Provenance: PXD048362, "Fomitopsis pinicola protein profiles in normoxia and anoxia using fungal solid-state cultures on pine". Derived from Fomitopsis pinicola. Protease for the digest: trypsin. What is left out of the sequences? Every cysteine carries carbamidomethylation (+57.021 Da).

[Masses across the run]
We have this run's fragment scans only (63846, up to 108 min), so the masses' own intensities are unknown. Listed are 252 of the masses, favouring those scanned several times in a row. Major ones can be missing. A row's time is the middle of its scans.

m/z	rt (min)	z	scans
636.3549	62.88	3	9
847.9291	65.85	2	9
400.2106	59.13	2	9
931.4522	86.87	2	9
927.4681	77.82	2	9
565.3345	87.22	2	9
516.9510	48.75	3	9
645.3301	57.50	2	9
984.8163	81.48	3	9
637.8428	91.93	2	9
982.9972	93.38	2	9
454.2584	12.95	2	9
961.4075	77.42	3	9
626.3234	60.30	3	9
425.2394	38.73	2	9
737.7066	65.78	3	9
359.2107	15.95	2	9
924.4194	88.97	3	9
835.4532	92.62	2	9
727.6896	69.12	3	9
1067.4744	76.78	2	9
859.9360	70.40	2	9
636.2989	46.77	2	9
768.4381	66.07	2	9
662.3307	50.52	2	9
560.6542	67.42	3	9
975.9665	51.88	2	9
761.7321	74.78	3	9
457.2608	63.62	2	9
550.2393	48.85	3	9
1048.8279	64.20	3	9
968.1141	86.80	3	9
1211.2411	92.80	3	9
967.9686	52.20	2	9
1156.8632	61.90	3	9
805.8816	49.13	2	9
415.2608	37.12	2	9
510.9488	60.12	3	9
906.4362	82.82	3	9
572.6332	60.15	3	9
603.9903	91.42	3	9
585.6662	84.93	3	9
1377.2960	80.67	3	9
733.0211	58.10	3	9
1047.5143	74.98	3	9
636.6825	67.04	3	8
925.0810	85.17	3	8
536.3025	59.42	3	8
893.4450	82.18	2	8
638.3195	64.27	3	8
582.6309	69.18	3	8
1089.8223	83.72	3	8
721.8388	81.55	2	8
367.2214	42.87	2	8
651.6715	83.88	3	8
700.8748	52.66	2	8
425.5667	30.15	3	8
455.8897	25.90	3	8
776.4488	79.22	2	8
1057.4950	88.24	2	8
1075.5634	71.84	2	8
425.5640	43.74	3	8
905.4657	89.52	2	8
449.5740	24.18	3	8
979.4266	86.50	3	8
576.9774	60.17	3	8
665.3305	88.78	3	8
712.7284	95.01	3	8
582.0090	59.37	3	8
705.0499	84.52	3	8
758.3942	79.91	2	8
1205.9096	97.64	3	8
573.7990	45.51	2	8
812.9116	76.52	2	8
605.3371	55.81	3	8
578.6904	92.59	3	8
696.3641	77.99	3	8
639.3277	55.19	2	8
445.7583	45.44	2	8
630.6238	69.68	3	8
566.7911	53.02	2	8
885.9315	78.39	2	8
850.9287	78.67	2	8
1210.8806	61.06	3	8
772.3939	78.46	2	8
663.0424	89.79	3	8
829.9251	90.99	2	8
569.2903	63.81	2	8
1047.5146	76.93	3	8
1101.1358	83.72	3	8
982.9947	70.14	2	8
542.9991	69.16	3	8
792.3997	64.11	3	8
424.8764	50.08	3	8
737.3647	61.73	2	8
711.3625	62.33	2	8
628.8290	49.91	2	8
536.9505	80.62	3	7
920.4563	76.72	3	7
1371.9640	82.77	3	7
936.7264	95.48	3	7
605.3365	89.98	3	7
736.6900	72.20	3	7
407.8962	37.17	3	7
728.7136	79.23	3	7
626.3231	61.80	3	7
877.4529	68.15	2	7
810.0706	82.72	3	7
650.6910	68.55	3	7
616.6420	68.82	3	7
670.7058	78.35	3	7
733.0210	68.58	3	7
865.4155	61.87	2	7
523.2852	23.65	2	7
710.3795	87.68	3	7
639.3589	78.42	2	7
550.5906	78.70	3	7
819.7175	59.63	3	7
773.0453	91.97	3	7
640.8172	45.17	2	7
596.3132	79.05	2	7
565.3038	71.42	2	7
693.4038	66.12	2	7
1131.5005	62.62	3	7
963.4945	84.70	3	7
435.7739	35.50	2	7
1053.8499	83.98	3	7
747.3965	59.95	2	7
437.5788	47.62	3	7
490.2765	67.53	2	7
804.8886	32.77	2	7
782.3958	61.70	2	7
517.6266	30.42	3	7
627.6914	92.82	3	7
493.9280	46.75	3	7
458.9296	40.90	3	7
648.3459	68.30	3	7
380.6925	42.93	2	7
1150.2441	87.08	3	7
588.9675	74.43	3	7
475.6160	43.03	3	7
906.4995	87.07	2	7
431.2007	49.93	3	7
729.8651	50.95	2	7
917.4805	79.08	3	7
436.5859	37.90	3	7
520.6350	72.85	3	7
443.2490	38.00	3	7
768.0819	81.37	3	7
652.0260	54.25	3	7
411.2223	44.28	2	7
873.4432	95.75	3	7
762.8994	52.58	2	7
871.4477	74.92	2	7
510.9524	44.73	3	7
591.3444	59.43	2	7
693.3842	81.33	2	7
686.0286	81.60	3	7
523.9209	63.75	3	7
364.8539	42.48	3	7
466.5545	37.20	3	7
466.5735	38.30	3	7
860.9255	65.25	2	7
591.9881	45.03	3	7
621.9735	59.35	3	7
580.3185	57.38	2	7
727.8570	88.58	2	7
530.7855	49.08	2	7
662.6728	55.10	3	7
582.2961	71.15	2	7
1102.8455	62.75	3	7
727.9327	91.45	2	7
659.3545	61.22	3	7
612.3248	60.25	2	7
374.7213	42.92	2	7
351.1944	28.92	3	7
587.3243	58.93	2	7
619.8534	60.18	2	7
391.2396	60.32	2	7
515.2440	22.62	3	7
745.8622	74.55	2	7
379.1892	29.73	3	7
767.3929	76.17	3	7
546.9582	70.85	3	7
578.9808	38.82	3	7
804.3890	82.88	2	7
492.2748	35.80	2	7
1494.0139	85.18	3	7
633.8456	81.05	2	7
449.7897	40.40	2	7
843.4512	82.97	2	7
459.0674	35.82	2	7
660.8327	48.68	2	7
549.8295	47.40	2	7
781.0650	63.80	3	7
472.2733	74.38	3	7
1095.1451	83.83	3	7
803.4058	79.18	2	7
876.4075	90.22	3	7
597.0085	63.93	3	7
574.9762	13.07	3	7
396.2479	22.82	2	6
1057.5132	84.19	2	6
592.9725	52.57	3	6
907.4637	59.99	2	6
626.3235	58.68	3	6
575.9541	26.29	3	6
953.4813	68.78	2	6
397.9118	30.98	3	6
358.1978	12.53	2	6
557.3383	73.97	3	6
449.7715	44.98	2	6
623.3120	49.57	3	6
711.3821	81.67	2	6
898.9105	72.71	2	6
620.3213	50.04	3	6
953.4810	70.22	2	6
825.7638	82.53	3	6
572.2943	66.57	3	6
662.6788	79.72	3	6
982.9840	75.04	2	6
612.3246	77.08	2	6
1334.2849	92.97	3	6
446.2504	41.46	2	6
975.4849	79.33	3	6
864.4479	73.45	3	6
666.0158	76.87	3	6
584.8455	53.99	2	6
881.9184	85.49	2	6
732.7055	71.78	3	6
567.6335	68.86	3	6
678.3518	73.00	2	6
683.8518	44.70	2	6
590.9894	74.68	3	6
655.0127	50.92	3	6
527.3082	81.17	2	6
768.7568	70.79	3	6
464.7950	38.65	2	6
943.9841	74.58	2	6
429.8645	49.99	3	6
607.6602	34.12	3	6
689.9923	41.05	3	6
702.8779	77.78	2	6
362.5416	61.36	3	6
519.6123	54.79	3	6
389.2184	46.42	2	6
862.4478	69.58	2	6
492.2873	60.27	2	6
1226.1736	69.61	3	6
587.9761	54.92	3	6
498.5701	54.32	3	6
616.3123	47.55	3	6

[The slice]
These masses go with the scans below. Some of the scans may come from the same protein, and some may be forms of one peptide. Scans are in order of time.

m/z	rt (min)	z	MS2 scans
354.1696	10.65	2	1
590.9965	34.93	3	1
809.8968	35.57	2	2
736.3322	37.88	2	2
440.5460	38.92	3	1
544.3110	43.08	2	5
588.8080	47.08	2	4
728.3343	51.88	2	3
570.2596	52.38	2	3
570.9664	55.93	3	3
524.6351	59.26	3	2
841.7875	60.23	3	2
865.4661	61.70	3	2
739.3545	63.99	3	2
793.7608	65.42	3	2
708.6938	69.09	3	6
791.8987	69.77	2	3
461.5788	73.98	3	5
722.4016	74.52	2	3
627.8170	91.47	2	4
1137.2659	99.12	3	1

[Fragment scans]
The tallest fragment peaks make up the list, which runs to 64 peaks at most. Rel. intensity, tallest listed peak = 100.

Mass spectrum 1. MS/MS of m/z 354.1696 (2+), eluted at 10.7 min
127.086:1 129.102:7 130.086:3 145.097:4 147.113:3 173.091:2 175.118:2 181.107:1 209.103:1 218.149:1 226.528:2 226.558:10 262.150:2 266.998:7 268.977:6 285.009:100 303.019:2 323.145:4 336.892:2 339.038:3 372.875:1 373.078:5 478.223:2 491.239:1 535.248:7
Peak labels:
175.118  y1
262.150  y2
478.223  y4
535.248  y5
173.091  b2
145.097  a2
Possible peptides: {"ATGSESR": "90%"}
Source protein: Protein kinase domain-containing protein (FOMPIDRAFT_1146647, S8FPM3, Fomitopsis schrenkii)

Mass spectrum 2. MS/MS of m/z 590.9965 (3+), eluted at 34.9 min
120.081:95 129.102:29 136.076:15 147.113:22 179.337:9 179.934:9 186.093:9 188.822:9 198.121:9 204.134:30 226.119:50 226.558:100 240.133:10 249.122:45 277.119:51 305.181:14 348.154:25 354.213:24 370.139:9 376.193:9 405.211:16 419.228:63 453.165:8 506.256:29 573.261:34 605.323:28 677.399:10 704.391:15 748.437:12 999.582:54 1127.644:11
Peak labels:
147.113  y1
204.134  y2
405.211  y5
506.256  y6
605.323  y7
704.391  y8
999.582  y11
277.119  b2
348.154  b3
129.102  y1-H2O
249.122  a2
226.119  internal PQ
240.133  internal AAP
354.213  internal PQK
120.081  immonium F
Possible peptides: {"FEAAPQKPVVVVTGGSGK": "99%"}
Source protein: NAD-binding protein (FOMPIDRAFT_50484, S8F9A1, Fomitopsis schrenkii)

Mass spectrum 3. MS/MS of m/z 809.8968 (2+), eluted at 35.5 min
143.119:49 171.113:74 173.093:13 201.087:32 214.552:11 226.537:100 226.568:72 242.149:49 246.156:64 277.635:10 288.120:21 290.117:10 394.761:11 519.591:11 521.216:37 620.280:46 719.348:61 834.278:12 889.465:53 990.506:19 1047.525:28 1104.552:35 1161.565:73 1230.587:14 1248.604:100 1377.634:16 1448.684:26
Peak labels:
246.156  y2
521.216  y4
620.280  y5
719.348  y6
889.465  y8
990.506  y9
1047.525  y10
1104.552  y11
1161.565  y12
1248.604  y13
1377.634  y14
1448.684  y15
171.113  b2
242.149  b3
1230.587  y13-H2O
143.119  a2
173.093  internal AE-CO
201.087  internal AE
288.120  internal AES
Possible peptides: {"AVAESGGGTGIVVCDAR": "99%"}
Source protein: 3-hydroxyisobutyrate dehydrogenase (FOMPIDRAFT_1163438, S8E4X5, Fomitopsis schrenkii)

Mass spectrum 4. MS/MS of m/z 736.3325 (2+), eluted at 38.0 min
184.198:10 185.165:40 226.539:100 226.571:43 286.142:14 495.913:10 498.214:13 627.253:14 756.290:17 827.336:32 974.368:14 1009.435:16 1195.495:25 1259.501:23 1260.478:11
Peak labels:
498.214  y3
627.253  y4
756.290  y5
827.336  y6
974.368  y7
1259.501  y10
1009.435  y8-CH4SO
1195.495  y10-CH4SO
185.165  a2
Possible peptides: {"LVGEVM[Oxidation]AEEYCR": "99%"}
Source protein: NAD-binding protein (FOMPIDRAFT_50484, S8F9A1, Fomitopsis schrenkii)

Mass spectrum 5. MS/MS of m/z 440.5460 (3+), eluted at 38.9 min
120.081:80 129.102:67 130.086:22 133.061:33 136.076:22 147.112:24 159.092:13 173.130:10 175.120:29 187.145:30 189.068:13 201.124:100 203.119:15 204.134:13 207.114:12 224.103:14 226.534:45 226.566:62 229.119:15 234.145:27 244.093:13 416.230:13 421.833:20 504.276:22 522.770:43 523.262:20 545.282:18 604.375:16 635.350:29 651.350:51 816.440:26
Peak labels:
147.112  y1
234.145  y2
816.440  y7
522.770  y9++
189.068  b2
129.102  y1-H2O
130.086  y1-NH3
120.081  immonium F
Possible peptides: {"MGSPMAHNLFSK": "90%"}
Source protein: 3-hydroxyisobutyrate dehydrogenase (FOMPIDRAFT_1163438, S8E4X5, Fomitopsis schrenkii)

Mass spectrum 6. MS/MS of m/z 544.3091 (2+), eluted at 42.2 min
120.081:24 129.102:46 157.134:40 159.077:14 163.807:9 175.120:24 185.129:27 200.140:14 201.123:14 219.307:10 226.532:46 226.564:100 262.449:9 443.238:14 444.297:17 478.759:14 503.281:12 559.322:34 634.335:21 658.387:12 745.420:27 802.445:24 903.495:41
Peak labels:
175.120  y1
444.297  y4
559.322  y5
658.387  y6
745.420  y7
802.445  y8
903.495  y9
185.129  b2
478.759  y10-H2O++
157.134  a2
159.077  internal TG
Possible peptides: {"LATGSVDGLVR": "99%"}
Source protein: Nephrocystin 3-like N-terminal domain-containing protein (FOMPIDRAFT_80560, S8FGK1, Fomitopsis schrenkii)

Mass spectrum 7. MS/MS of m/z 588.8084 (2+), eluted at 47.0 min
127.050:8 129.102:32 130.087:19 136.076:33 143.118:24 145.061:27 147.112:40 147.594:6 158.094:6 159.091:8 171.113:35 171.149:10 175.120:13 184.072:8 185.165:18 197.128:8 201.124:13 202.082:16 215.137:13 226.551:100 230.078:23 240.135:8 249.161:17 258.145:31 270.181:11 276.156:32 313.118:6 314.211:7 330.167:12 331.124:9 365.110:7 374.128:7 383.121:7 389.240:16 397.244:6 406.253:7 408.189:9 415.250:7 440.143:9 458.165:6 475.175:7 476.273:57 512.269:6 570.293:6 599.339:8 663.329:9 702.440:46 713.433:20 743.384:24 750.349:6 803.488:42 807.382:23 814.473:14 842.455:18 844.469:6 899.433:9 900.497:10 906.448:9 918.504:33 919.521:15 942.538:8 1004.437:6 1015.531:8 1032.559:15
Peak labels:
147.112  y1
276.156  y2
389.240  y3
476.273  y4
702.440  y6
803.488  y7
918.504  y8
1032.559  y9
145.061  b2
374.128  b4
475.175  b5
129.102  y1-H2O
130.087  y1-NH3
258.145  y2-H2O
900.497  y8-H2O
1015.531  y9-NH3
127.050  b2-H2O
330.167  internal DTL
331.124  internal NDT
Possible peptides: {"GSNDTLLSIEK": "99%"}
Source protein: NAD-binding protein (FOMPIDRAFT_50484, S8F9A1, Fomitopsis schrenkii)

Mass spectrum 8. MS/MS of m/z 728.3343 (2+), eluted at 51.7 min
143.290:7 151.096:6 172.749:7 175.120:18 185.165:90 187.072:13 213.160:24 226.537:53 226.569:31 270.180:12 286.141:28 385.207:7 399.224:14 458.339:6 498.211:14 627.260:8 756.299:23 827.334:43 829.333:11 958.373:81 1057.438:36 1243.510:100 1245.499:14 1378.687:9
Compared with scan 4, the neutral mass is about 16.00 Da lighter. Shared peaks include scan 4's y3, y4, y5 and y6. Shifted by that mass: scan 4's y7 to 958.373, y10 to 1243.510.
Peak labels:
175.120  y1
498.211  y3
627.260  y4
756.299  y5
827.334  y6
958.373  y7
1057.438  y8
1243.510  y10
213.160  b2
270.180  b3
399.224  b4
185.165  a2
187.072  internal GE
286.141  internal VGE
385.207  internal VGEV
Possible peptides: {"LVGEVMAEEYCR": "99%"}
Source protein: NAD-binding protein (FOMPIDRAFT_50484, S8F9A1, Fomitopsis schrenkii)

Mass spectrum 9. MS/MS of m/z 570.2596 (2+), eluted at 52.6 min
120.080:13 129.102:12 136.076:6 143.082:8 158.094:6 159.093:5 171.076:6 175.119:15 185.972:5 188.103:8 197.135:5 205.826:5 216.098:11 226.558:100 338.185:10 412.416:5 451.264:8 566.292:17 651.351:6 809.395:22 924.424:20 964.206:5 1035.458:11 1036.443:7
Peak labels:
175.119  y1
338.185  y2
451.264  y3
566.292  y4
809.395  y6
924.424  y7
216.098  b2
158.094  y1-NH3
188.103  a2
136.076  immonium Y
159.093  immonium W
Possible peptides: {"NTDGWDIYR": "99%"}
Source protein: galacturonan 1,4-alpha-galacturonidase (DAEQUDRAFT_743971, A0A165SET9, Daedalea quercina)

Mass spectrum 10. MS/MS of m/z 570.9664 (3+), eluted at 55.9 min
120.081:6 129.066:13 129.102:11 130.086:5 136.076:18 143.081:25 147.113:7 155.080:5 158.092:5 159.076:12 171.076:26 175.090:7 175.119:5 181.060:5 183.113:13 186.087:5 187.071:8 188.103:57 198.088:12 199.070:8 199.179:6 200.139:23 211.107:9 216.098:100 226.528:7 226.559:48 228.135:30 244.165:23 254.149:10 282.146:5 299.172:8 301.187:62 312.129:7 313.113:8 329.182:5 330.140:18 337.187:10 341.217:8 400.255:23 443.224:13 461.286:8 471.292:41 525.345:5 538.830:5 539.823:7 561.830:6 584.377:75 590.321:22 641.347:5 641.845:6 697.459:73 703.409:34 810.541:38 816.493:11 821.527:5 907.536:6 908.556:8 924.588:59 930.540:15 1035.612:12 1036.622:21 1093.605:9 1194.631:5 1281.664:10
Peak labels:
147.113  y1
461.286  y4
590.321  y5
703.409  y6
816.493  y7
930.540  y8
1093.605  y9
1194.631  y10
1281.664  y11
641.347  y11++
228.135  b2
299.172  b3
129.102  y1-H2O
130.086  y1-NH3
211.107  b2-NH3
282.146  b3-NH3
200.139  a2
136.076  immonium Y
641.845  y11++ iso1
Possible peptides: {"LNAMSTYNILEASRK": "99%"}
Source protein: NAD-binding protein (FOMPIDRAFT_50484, S8F9A1, Fomitopsis schrenkii)

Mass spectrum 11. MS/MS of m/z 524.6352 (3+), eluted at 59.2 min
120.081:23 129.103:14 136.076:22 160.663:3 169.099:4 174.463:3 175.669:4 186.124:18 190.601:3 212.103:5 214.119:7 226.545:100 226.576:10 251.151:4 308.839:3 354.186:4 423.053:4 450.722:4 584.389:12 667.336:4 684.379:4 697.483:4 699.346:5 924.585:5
Peak labels:
584.389  y5
697.483  y6
924.585  y9
214.119  b2
129.103  y1-H2O
186.124  a2
136.076  immonium Y
Possible peptides: {"NVYAEAGGILPALRK": "90%"}
Source protein: 3-hydroxyisobutyrate dehydrogenase (FOMPIDRAFT_1163438, S8E4X5, Fomitopsis schrenkii)

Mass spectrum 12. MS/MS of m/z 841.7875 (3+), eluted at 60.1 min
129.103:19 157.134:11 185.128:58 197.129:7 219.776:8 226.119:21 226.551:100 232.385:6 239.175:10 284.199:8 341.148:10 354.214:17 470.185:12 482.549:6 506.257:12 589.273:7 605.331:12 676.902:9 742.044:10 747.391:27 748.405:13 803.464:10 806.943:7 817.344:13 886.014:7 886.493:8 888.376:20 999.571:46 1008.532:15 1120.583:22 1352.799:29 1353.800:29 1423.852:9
Relative to scan 2, this peptide measures about 752.37 Da heavier. The peaks in common include that scan's y6, y7 and y11.
Peak labels:
506.257  y6
605.331  y7
803.464  y9
999.571  y11
1352.799  y14
676.902  y14++
1423.852  y15
1120.583  y22++
747.391  y22+++
185.128  b2
284.199  b3
129.103  y1-H2O
157.134  a2
341.148  internal PQD
354.214  internal PQK
1353.800  y14 iso1
Possible peptides: {"LAVPQDEFEAAPQKPVVVVTGGSGK": "90%"}
Source protein: NAD-binding protein (FOMPIDRAFT_50484, S8F9A1, Fomitopsis schrenkii)

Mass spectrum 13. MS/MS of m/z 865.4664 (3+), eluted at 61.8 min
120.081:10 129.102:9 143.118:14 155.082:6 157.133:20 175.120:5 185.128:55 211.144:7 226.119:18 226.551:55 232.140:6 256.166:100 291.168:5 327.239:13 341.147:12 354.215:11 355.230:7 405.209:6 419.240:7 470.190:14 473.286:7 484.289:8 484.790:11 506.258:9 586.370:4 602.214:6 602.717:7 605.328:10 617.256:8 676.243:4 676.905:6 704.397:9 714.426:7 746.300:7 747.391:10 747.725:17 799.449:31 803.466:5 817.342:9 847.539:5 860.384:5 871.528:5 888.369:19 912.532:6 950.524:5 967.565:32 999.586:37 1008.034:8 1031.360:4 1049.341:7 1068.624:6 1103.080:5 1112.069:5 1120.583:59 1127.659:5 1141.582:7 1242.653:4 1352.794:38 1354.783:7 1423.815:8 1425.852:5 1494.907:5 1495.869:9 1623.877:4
Against scan 12, the neutral mass is about 71.04 Da heavier. Recurring here: that scan's y6, y7, y9, y11, y14, y14++ and y22++. Shifted by that mass: scan 12's b2 to 256.166 (b3 here), b3 to 355.230 (b4 here).
Peak labels:
291.168  y3
405.209  y5
506.258  y6
605.328  y7
704.397  y8
803.466  y9
999.586  y11
1352.794  y14
676.905  y14++
1423.815  y15
950.524  y19++
1008.034  y20++
1120.583  y22++
185.128  b2
256.166  b3
355.230  b4
129.102  y1-H2O
1112.069  y22-NH3++
157.133  a2
327.239  a4
226.119  internal PQ
341.147  internal PQD
354.215  internal PQK
470.190  internal PQDE
617.256  internal PQDEF
746.300  internal PQDEFE
120.081  immonium F
Possible peptides: {"ALAVPQDEFEAAPQKPVVVVTGGSGK": "99%"}
Source protein: NAD-binding protein (FOMPIDRAFT_50484, S8F9A1, Fomitopsis schrenkii)

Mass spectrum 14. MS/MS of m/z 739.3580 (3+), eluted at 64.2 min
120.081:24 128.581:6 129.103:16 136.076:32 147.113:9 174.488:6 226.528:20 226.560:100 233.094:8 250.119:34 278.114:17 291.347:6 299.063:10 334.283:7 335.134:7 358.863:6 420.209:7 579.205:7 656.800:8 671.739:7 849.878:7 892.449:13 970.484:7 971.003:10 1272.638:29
Peak labels: nothing assigned
Possible peptides: no peptide assigned

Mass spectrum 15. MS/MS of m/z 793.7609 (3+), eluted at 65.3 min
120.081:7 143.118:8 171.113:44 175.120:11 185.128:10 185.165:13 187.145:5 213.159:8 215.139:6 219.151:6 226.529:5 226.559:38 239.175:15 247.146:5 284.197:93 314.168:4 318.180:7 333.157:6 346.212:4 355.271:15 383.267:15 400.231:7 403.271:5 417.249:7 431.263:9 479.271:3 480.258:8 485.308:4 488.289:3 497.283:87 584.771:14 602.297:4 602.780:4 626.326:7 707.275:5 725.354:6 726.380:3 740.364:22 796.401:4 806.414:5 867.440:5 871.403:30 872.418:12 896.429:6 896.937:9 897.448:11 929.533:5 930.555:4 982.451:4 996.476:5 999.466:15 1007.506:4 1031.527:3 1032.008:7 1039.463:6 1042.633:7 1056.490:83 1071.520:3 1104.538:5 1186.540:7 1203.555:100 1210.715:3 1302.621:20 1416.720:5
Peak labels:
175.120  y1
725.354  y6
796.401  y7
867.440  y8
584.771  y11++
929.533  b10
1042.633  b11
1210.715  b13
996.476  y9-H2O
1104.538  y11-CH4SO
120.081  immonium F
Possible peptides: {"APVAVVHLAALPAPGM[Oxidation]AASSTQFR via the M+1 peak": "30%"}
Source protein: NAD-binding protein (FOMPIDRAFT_50484, S8F9A1, Fomitopsis schrenkii), if the peptide is right

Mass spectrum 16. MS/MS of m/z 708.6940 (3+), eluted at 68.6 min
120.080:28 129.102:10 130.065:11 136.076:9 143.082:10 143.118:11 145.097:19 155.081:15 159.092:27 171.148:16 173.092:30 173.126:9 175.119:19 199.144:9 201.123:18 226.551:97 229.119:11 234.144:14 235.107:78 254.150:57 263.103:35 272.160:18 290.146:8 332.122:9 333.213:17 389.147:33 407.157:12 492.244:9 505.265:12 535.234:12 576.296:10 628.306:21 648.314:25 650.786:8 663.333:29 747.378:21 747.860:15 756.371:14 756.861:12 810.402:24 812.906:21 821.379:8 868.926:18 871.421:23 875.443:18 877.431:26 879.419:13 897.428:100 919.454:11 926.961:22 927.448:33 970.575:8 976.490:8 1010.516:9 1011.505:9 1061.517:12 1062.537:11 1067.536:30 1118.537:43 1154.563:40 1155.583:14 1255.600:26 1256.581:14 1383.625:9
Peak labels:
175.119  y1
290.146  y2
535.234  y4
648.314  y5
747.378  y6
875.443  y7
1061.517  y8
1118.537  y9
1255.600  y10
628.306  y10++
756.371  y12++
812.906  y13++
877.431  y14++
926.961  y15++
976.490  y16++
173.092  b2
272.160  b3
747.860  y12-NH3++
868.926  y14-NH3++
155.081  b2-H2O
254.150  b3-H2O
145.097  a2
1062.537  prec++
159.092  immonium W
Possible peptides: {"ATVVELQQHGWQVINMDR": "99%"}
Source protein: NAD-binding protein (FOMPIDRAFT_50484, S8F9A1, Fomitopsis schrenkii)

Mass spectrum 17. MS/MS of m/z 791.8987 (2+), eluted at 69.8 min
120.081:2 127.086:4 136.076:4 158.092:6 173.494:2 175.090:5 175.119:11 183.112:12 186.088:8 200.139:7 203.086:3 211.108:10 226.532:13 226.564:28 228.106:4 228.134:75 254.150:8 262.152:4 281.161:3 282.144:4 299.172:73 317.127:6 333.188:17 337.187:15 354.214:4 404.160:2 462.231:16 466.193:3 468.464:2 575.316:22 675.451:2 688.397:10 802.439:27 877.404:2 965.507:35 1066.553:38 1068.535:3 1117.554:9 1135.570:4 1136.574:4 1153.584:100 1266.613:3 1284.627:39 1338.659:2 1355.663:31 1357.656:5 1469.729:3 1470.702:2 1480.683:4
Relative to scan 10, the neutral mass is about 128.09 Da lighter. Recurring here: that scan's b2 and b3. Shifted by that mass: scan 10's y4 to 333.188 (y3 here), y5 to 462.231 (y4 here), y6 to 575.316 (y5 here), y7 to 688.397 (y6 here), y8 to 802.439 (y7 here).
Peak labels:
175.119  y1
262.152  y2
333.188  y3
462.231  y4
575.316  y5
688.397  y6
802.439  y7
965.507  y8
1066.553  y9
1153.584  y10
1284.627  y11
1355.663  y12
228.134  b2
299.172  b3
158.092  y1-NH3
1135.570  y10-H2O
1266.613  y11-H2O
211.108  b2-NH3
281.161  b3-H2O
282.144  b3-NH3
200.139  a2
175.090  internal AM-CO
186.088  internal NA
203.086  internal AM
317.127  internal NAM
404.160  internal NAMS
466.193  internal STYN
136.076  immonium Y
1136.574  y10-H2O iso1
Possible peptides: {"LNAMSTYNILEASR": "99%"}
Source protein: NAD-binding protein (FOMPIDRAFT_50484, S8F9A1, Fomitopsis schrenkii)

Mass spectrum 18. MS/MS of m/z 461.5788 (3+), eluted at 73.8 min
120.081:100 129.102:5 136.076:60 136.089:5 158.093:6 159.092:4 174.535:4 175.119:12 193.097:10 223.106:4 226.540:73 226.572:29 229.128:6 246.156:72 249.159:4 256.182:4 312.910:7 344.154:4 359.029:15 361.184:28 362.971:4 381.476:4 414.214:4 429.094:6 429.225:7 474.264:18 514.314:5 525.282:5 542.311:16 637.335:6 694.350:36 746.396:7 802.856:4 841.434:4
Peak labels:
175.119  y1
246.156  y2
361.184  y3
474.264  y4
637.335  y5
694.350  y6
841.434  y7
158.093  b2++
429.225  b3
542.311  b4
746.396  b6
229.128  y2-NH3
344.154  y3-NH3
525.282  b4-NH3
514.314  a4
414.214  internal WNL
120.081  immonium F
136.076  immonium Y
159.092  immonium W
Possible peptides: {"KWNLFGYIDAR": "99%"}
Source protein: NAD-binding protein (FOMPIDRAFT_50484, S8F9A1, Fomitopsis schrenkii)

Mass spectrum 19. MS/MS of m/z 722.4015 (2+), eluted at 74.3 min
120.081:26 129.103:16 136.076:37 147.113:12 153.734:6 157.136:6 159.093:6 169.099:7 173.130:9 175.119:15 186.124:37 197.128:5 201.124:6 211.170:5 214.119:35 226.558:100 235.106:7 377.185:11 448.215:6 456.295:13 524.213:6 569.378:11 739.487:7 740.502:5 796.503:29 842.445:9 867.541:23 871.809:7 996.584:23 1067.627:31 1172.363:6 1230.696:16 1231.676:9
Relative to scan 11, the neutral mass is about 128.10 Da lighter. Recurring here: scan 11's b2. Moved by the same mass: that scan's y5 to 456.295 (y4 here), y6 to 569.378 (y5 here), y9 to 796.503 (y8 here).
Peak labels:
175.119  y1
456.295  y4
569.378  y5
739.487  y7
796.503  y8
867.541  y9
996.584  y10
1067.627  y11
1230.696  y12
214.119  b2
377.185  b3
448.215  b4
186.124  a2
169.099  internal PA
235.106  internal YA
136.076  immonium Y
Possible peptides: {"NVYAEAGGILPALR": "99%"}
Source protein: 3-hydroxyisobutyrate dehydrogenase (FOMPIDRAFT_1163438, S8E4X5, Fomitopsis schrenkii)

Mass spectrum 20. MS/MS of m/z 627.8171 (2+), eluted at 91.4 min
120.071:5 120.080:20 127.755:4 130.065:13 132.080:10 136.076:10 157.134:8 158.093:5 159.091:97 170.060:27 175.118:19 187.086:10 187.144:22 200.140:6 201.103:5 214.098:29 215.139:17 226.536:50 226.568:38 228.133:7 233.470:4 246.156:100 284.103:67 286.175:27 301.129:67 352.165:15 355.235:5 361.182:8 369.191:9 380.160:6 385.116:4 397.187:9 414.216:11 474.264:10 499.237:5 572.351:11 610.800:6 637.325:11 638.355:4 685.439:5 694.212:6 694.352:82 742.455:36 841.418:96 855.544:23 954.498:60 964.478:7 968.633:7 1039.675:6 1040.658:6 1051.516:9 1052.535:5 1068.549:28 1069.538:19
Compared with scan 18, this peptide measures about 128.09 Da lighter. Shared peaks include scan 18's y1, y2, y3, y4, y5, y6 and y7. Moved by the same mass: scan 18's b3 to 301.129 (b2 here), b4 to 414.216 (b3 here).
Peak labels:
175.118  y1
246.156  y2
361.182  y3
474.264  y4
637.325  y5
694.352  y6
841.418  y7
954.498  y8
1068.549  y9
301.129  b2
414.216  b3
158.093  y1-NH3
1051.516  y9-NH3
284.103  b2-NH3
397.187  b3-NH3
200.140  internal NL-CO
228.133  internal NL
120.080  immonium F
136.076  immonium Y
159.091  immonium W
Possible peptides: {"WNLFGYIDAR": "99%"}
Source protein: NAD-binding protein (FOMPIDRAFT_50484, S8F9A1, Fomitopsis schrenkii)
Likely also present: TLAILGLGGIGLR (2+), giving b2 215.139, b3 286.175, y6 572.351, y8 742.455, y9 855.544

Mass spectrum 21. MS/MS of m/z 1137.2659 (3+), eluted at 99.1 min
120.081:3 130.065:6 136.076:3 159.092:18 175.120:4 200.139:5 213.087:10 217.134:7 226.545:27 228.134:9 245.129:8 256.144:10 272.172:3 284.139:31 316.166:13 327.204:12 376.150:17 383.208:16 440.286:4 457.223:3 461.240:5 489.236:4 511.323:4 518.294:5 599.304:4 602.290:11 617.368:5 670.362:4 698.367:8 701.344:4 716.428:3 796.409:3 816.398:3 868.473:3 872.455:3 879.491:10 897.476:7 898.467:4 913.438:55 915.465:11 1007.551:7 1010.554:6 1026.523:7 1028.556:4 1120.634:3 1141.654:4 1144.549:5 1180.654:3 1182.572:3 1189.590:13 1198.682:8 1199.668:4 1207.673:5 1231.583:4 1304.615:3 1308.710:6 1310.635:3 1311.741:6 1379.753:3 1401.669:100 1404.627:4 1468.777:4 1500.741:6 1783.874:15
Peak labels:
175.120  y1
272.172  y2
602.290  y5
816.398  y7
913.438  y8
457.223  y8++
1026.523  y9
1189.590  y10
1304.615  y11
1401.669  y12
701.344  y12++
1500.741  y13
1783.874  y15
228.134  b2
327.204  b3
440.286  b4
511.323  b5
915.465  b9
1028.556  b10
1141.654  b11
1198.682  b12
1311.741  b13
796.409  b8-H2O
897.476  b9-H2O
898.467  b9-NH3
1010.554  b10-H2O
1180.654  b12-H2O
200.139  a2
213.087  internal PD
217.134  internal PF-CO
245.129  internal PF
256.144  internal PW-CO
284.139  internal PW
316.166  internal PFA
376.150  internal PDY
383.208  internal PWV
489.236  internal PDYI
698.367  internal PFAPWV
120.081  immonium F
136.076  immonium Y
159.092  immonium W
Possible peptides: {"NLVLASSETLLGLPFAPWVPDYIPVDENSPR": "99%"}
Source protein: NAD-binding protein (FOMPIDRAFT_50484, S8F9A1, Fomitopsis schrenkii)

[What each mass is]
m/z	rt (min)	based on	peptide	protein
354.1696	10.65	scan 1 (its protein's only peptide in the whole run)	ATGSESR	Protein kinase domain-containing protein (S8FPM3) (rests on one peptide)
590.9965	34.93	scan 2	FEAAPQKPVVVVTGGSGK	NAD-binding protein (S8F9A1)
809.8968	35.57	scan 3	AVAESGGGTGIVVCDAR	3-hydroxyisobutyrate dehydrogenase (S8E4X5)
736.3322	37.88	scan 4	LVGEVM[Oxidation]AEEYCR	NAD-binding protein (S8F9A1)
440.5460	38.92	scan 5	MGSPMAHNLFSK	3-hydroxyisobutyrate dehydrogenase (S8E4X5)
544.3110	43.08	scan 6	LATGSVDGLVR	Nephrocystin 3-like N-terminal domain-containing protein (S8FGK1)
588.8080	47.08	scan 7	GSNDTLLSIEK	NAD-binding protein (S8F9A1)
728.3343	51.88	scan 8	LVGEVMAEEYCR	NAD-binding protein (S8F9A1)
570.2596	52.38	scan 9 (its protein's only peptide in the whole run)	NTDGWDIYR	galacturonan 1,4-alpha-galacturonidase (A0A165SET9) (rests on one peptide)
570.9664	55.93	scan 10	LNAMSTYNILEASRK	NAD-binding protein (S8F9A1)
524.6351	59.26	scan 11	NVYAEAGGILPALRK	3-hydroxyisobutyrate dehydrogenase (S8E4X5)
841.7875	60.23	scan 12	LAVPQDEFEAAPQKPVVVVTGGSGK	NAD-binding protein (S8F9A1)
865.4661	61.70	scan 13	ALAVPQDEFEAAPQKPVVVVTGGSGK	NAD-binding protein (S8F9A1)
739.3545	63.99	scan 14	no label	-
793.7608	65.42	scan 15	APVAVVHLAALPAPGM[Oxidation]AASSTQFR via the M+1 peak (only a guess)	NAD-binding protein (S8F9A1), if the peptide is right
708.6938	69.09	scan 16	ATVVELQQHGWQVINMDR	NAD-binding protein (S8F9A1)
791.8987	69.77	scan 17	LNAMSTYNILEASR	NAD-binding protein (S8F9A1)
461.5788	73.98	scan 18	KWNLFGYIDAR	NAD-binding protein (S8F9A1)
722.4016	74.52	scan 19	NVYAEAGGILPALR	3-hydroxyisobutyrate dehydrogenase (S8E4X5)
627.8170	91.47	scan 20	WNLFGYIDAR	NAD-binding protein (S8F9A1)
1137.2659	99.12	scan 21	NLVLASSETLLGLPFAPWVPDYIPVDENSPR	NAD-binding protein (S8F9A1)

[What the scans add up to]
- Scans 2, 4, 7, 8, 10, 12, 13, 16, 17, 18, 20 and 21: 11 peptides of NAD-binding protein (FOMPIDRAFT_50484, S8F9A1, Fomitopsis schrenkii). These scans cover residues 12-37, 41-58, 119-133, 138-168, 179-190, 225-235 and 286-296 of its 310 residues. Scan 15 may belong here too.
- Scans 3, 5, 11 and 19: 4 peptides of 3-hydroxyisobutyrate dehydrogenase (FOMPIDRAFT_1163438, S8E4X5, Fomitopsis schrenkii). These scans cover residues 34-62 and 110-124 of its 348 residues.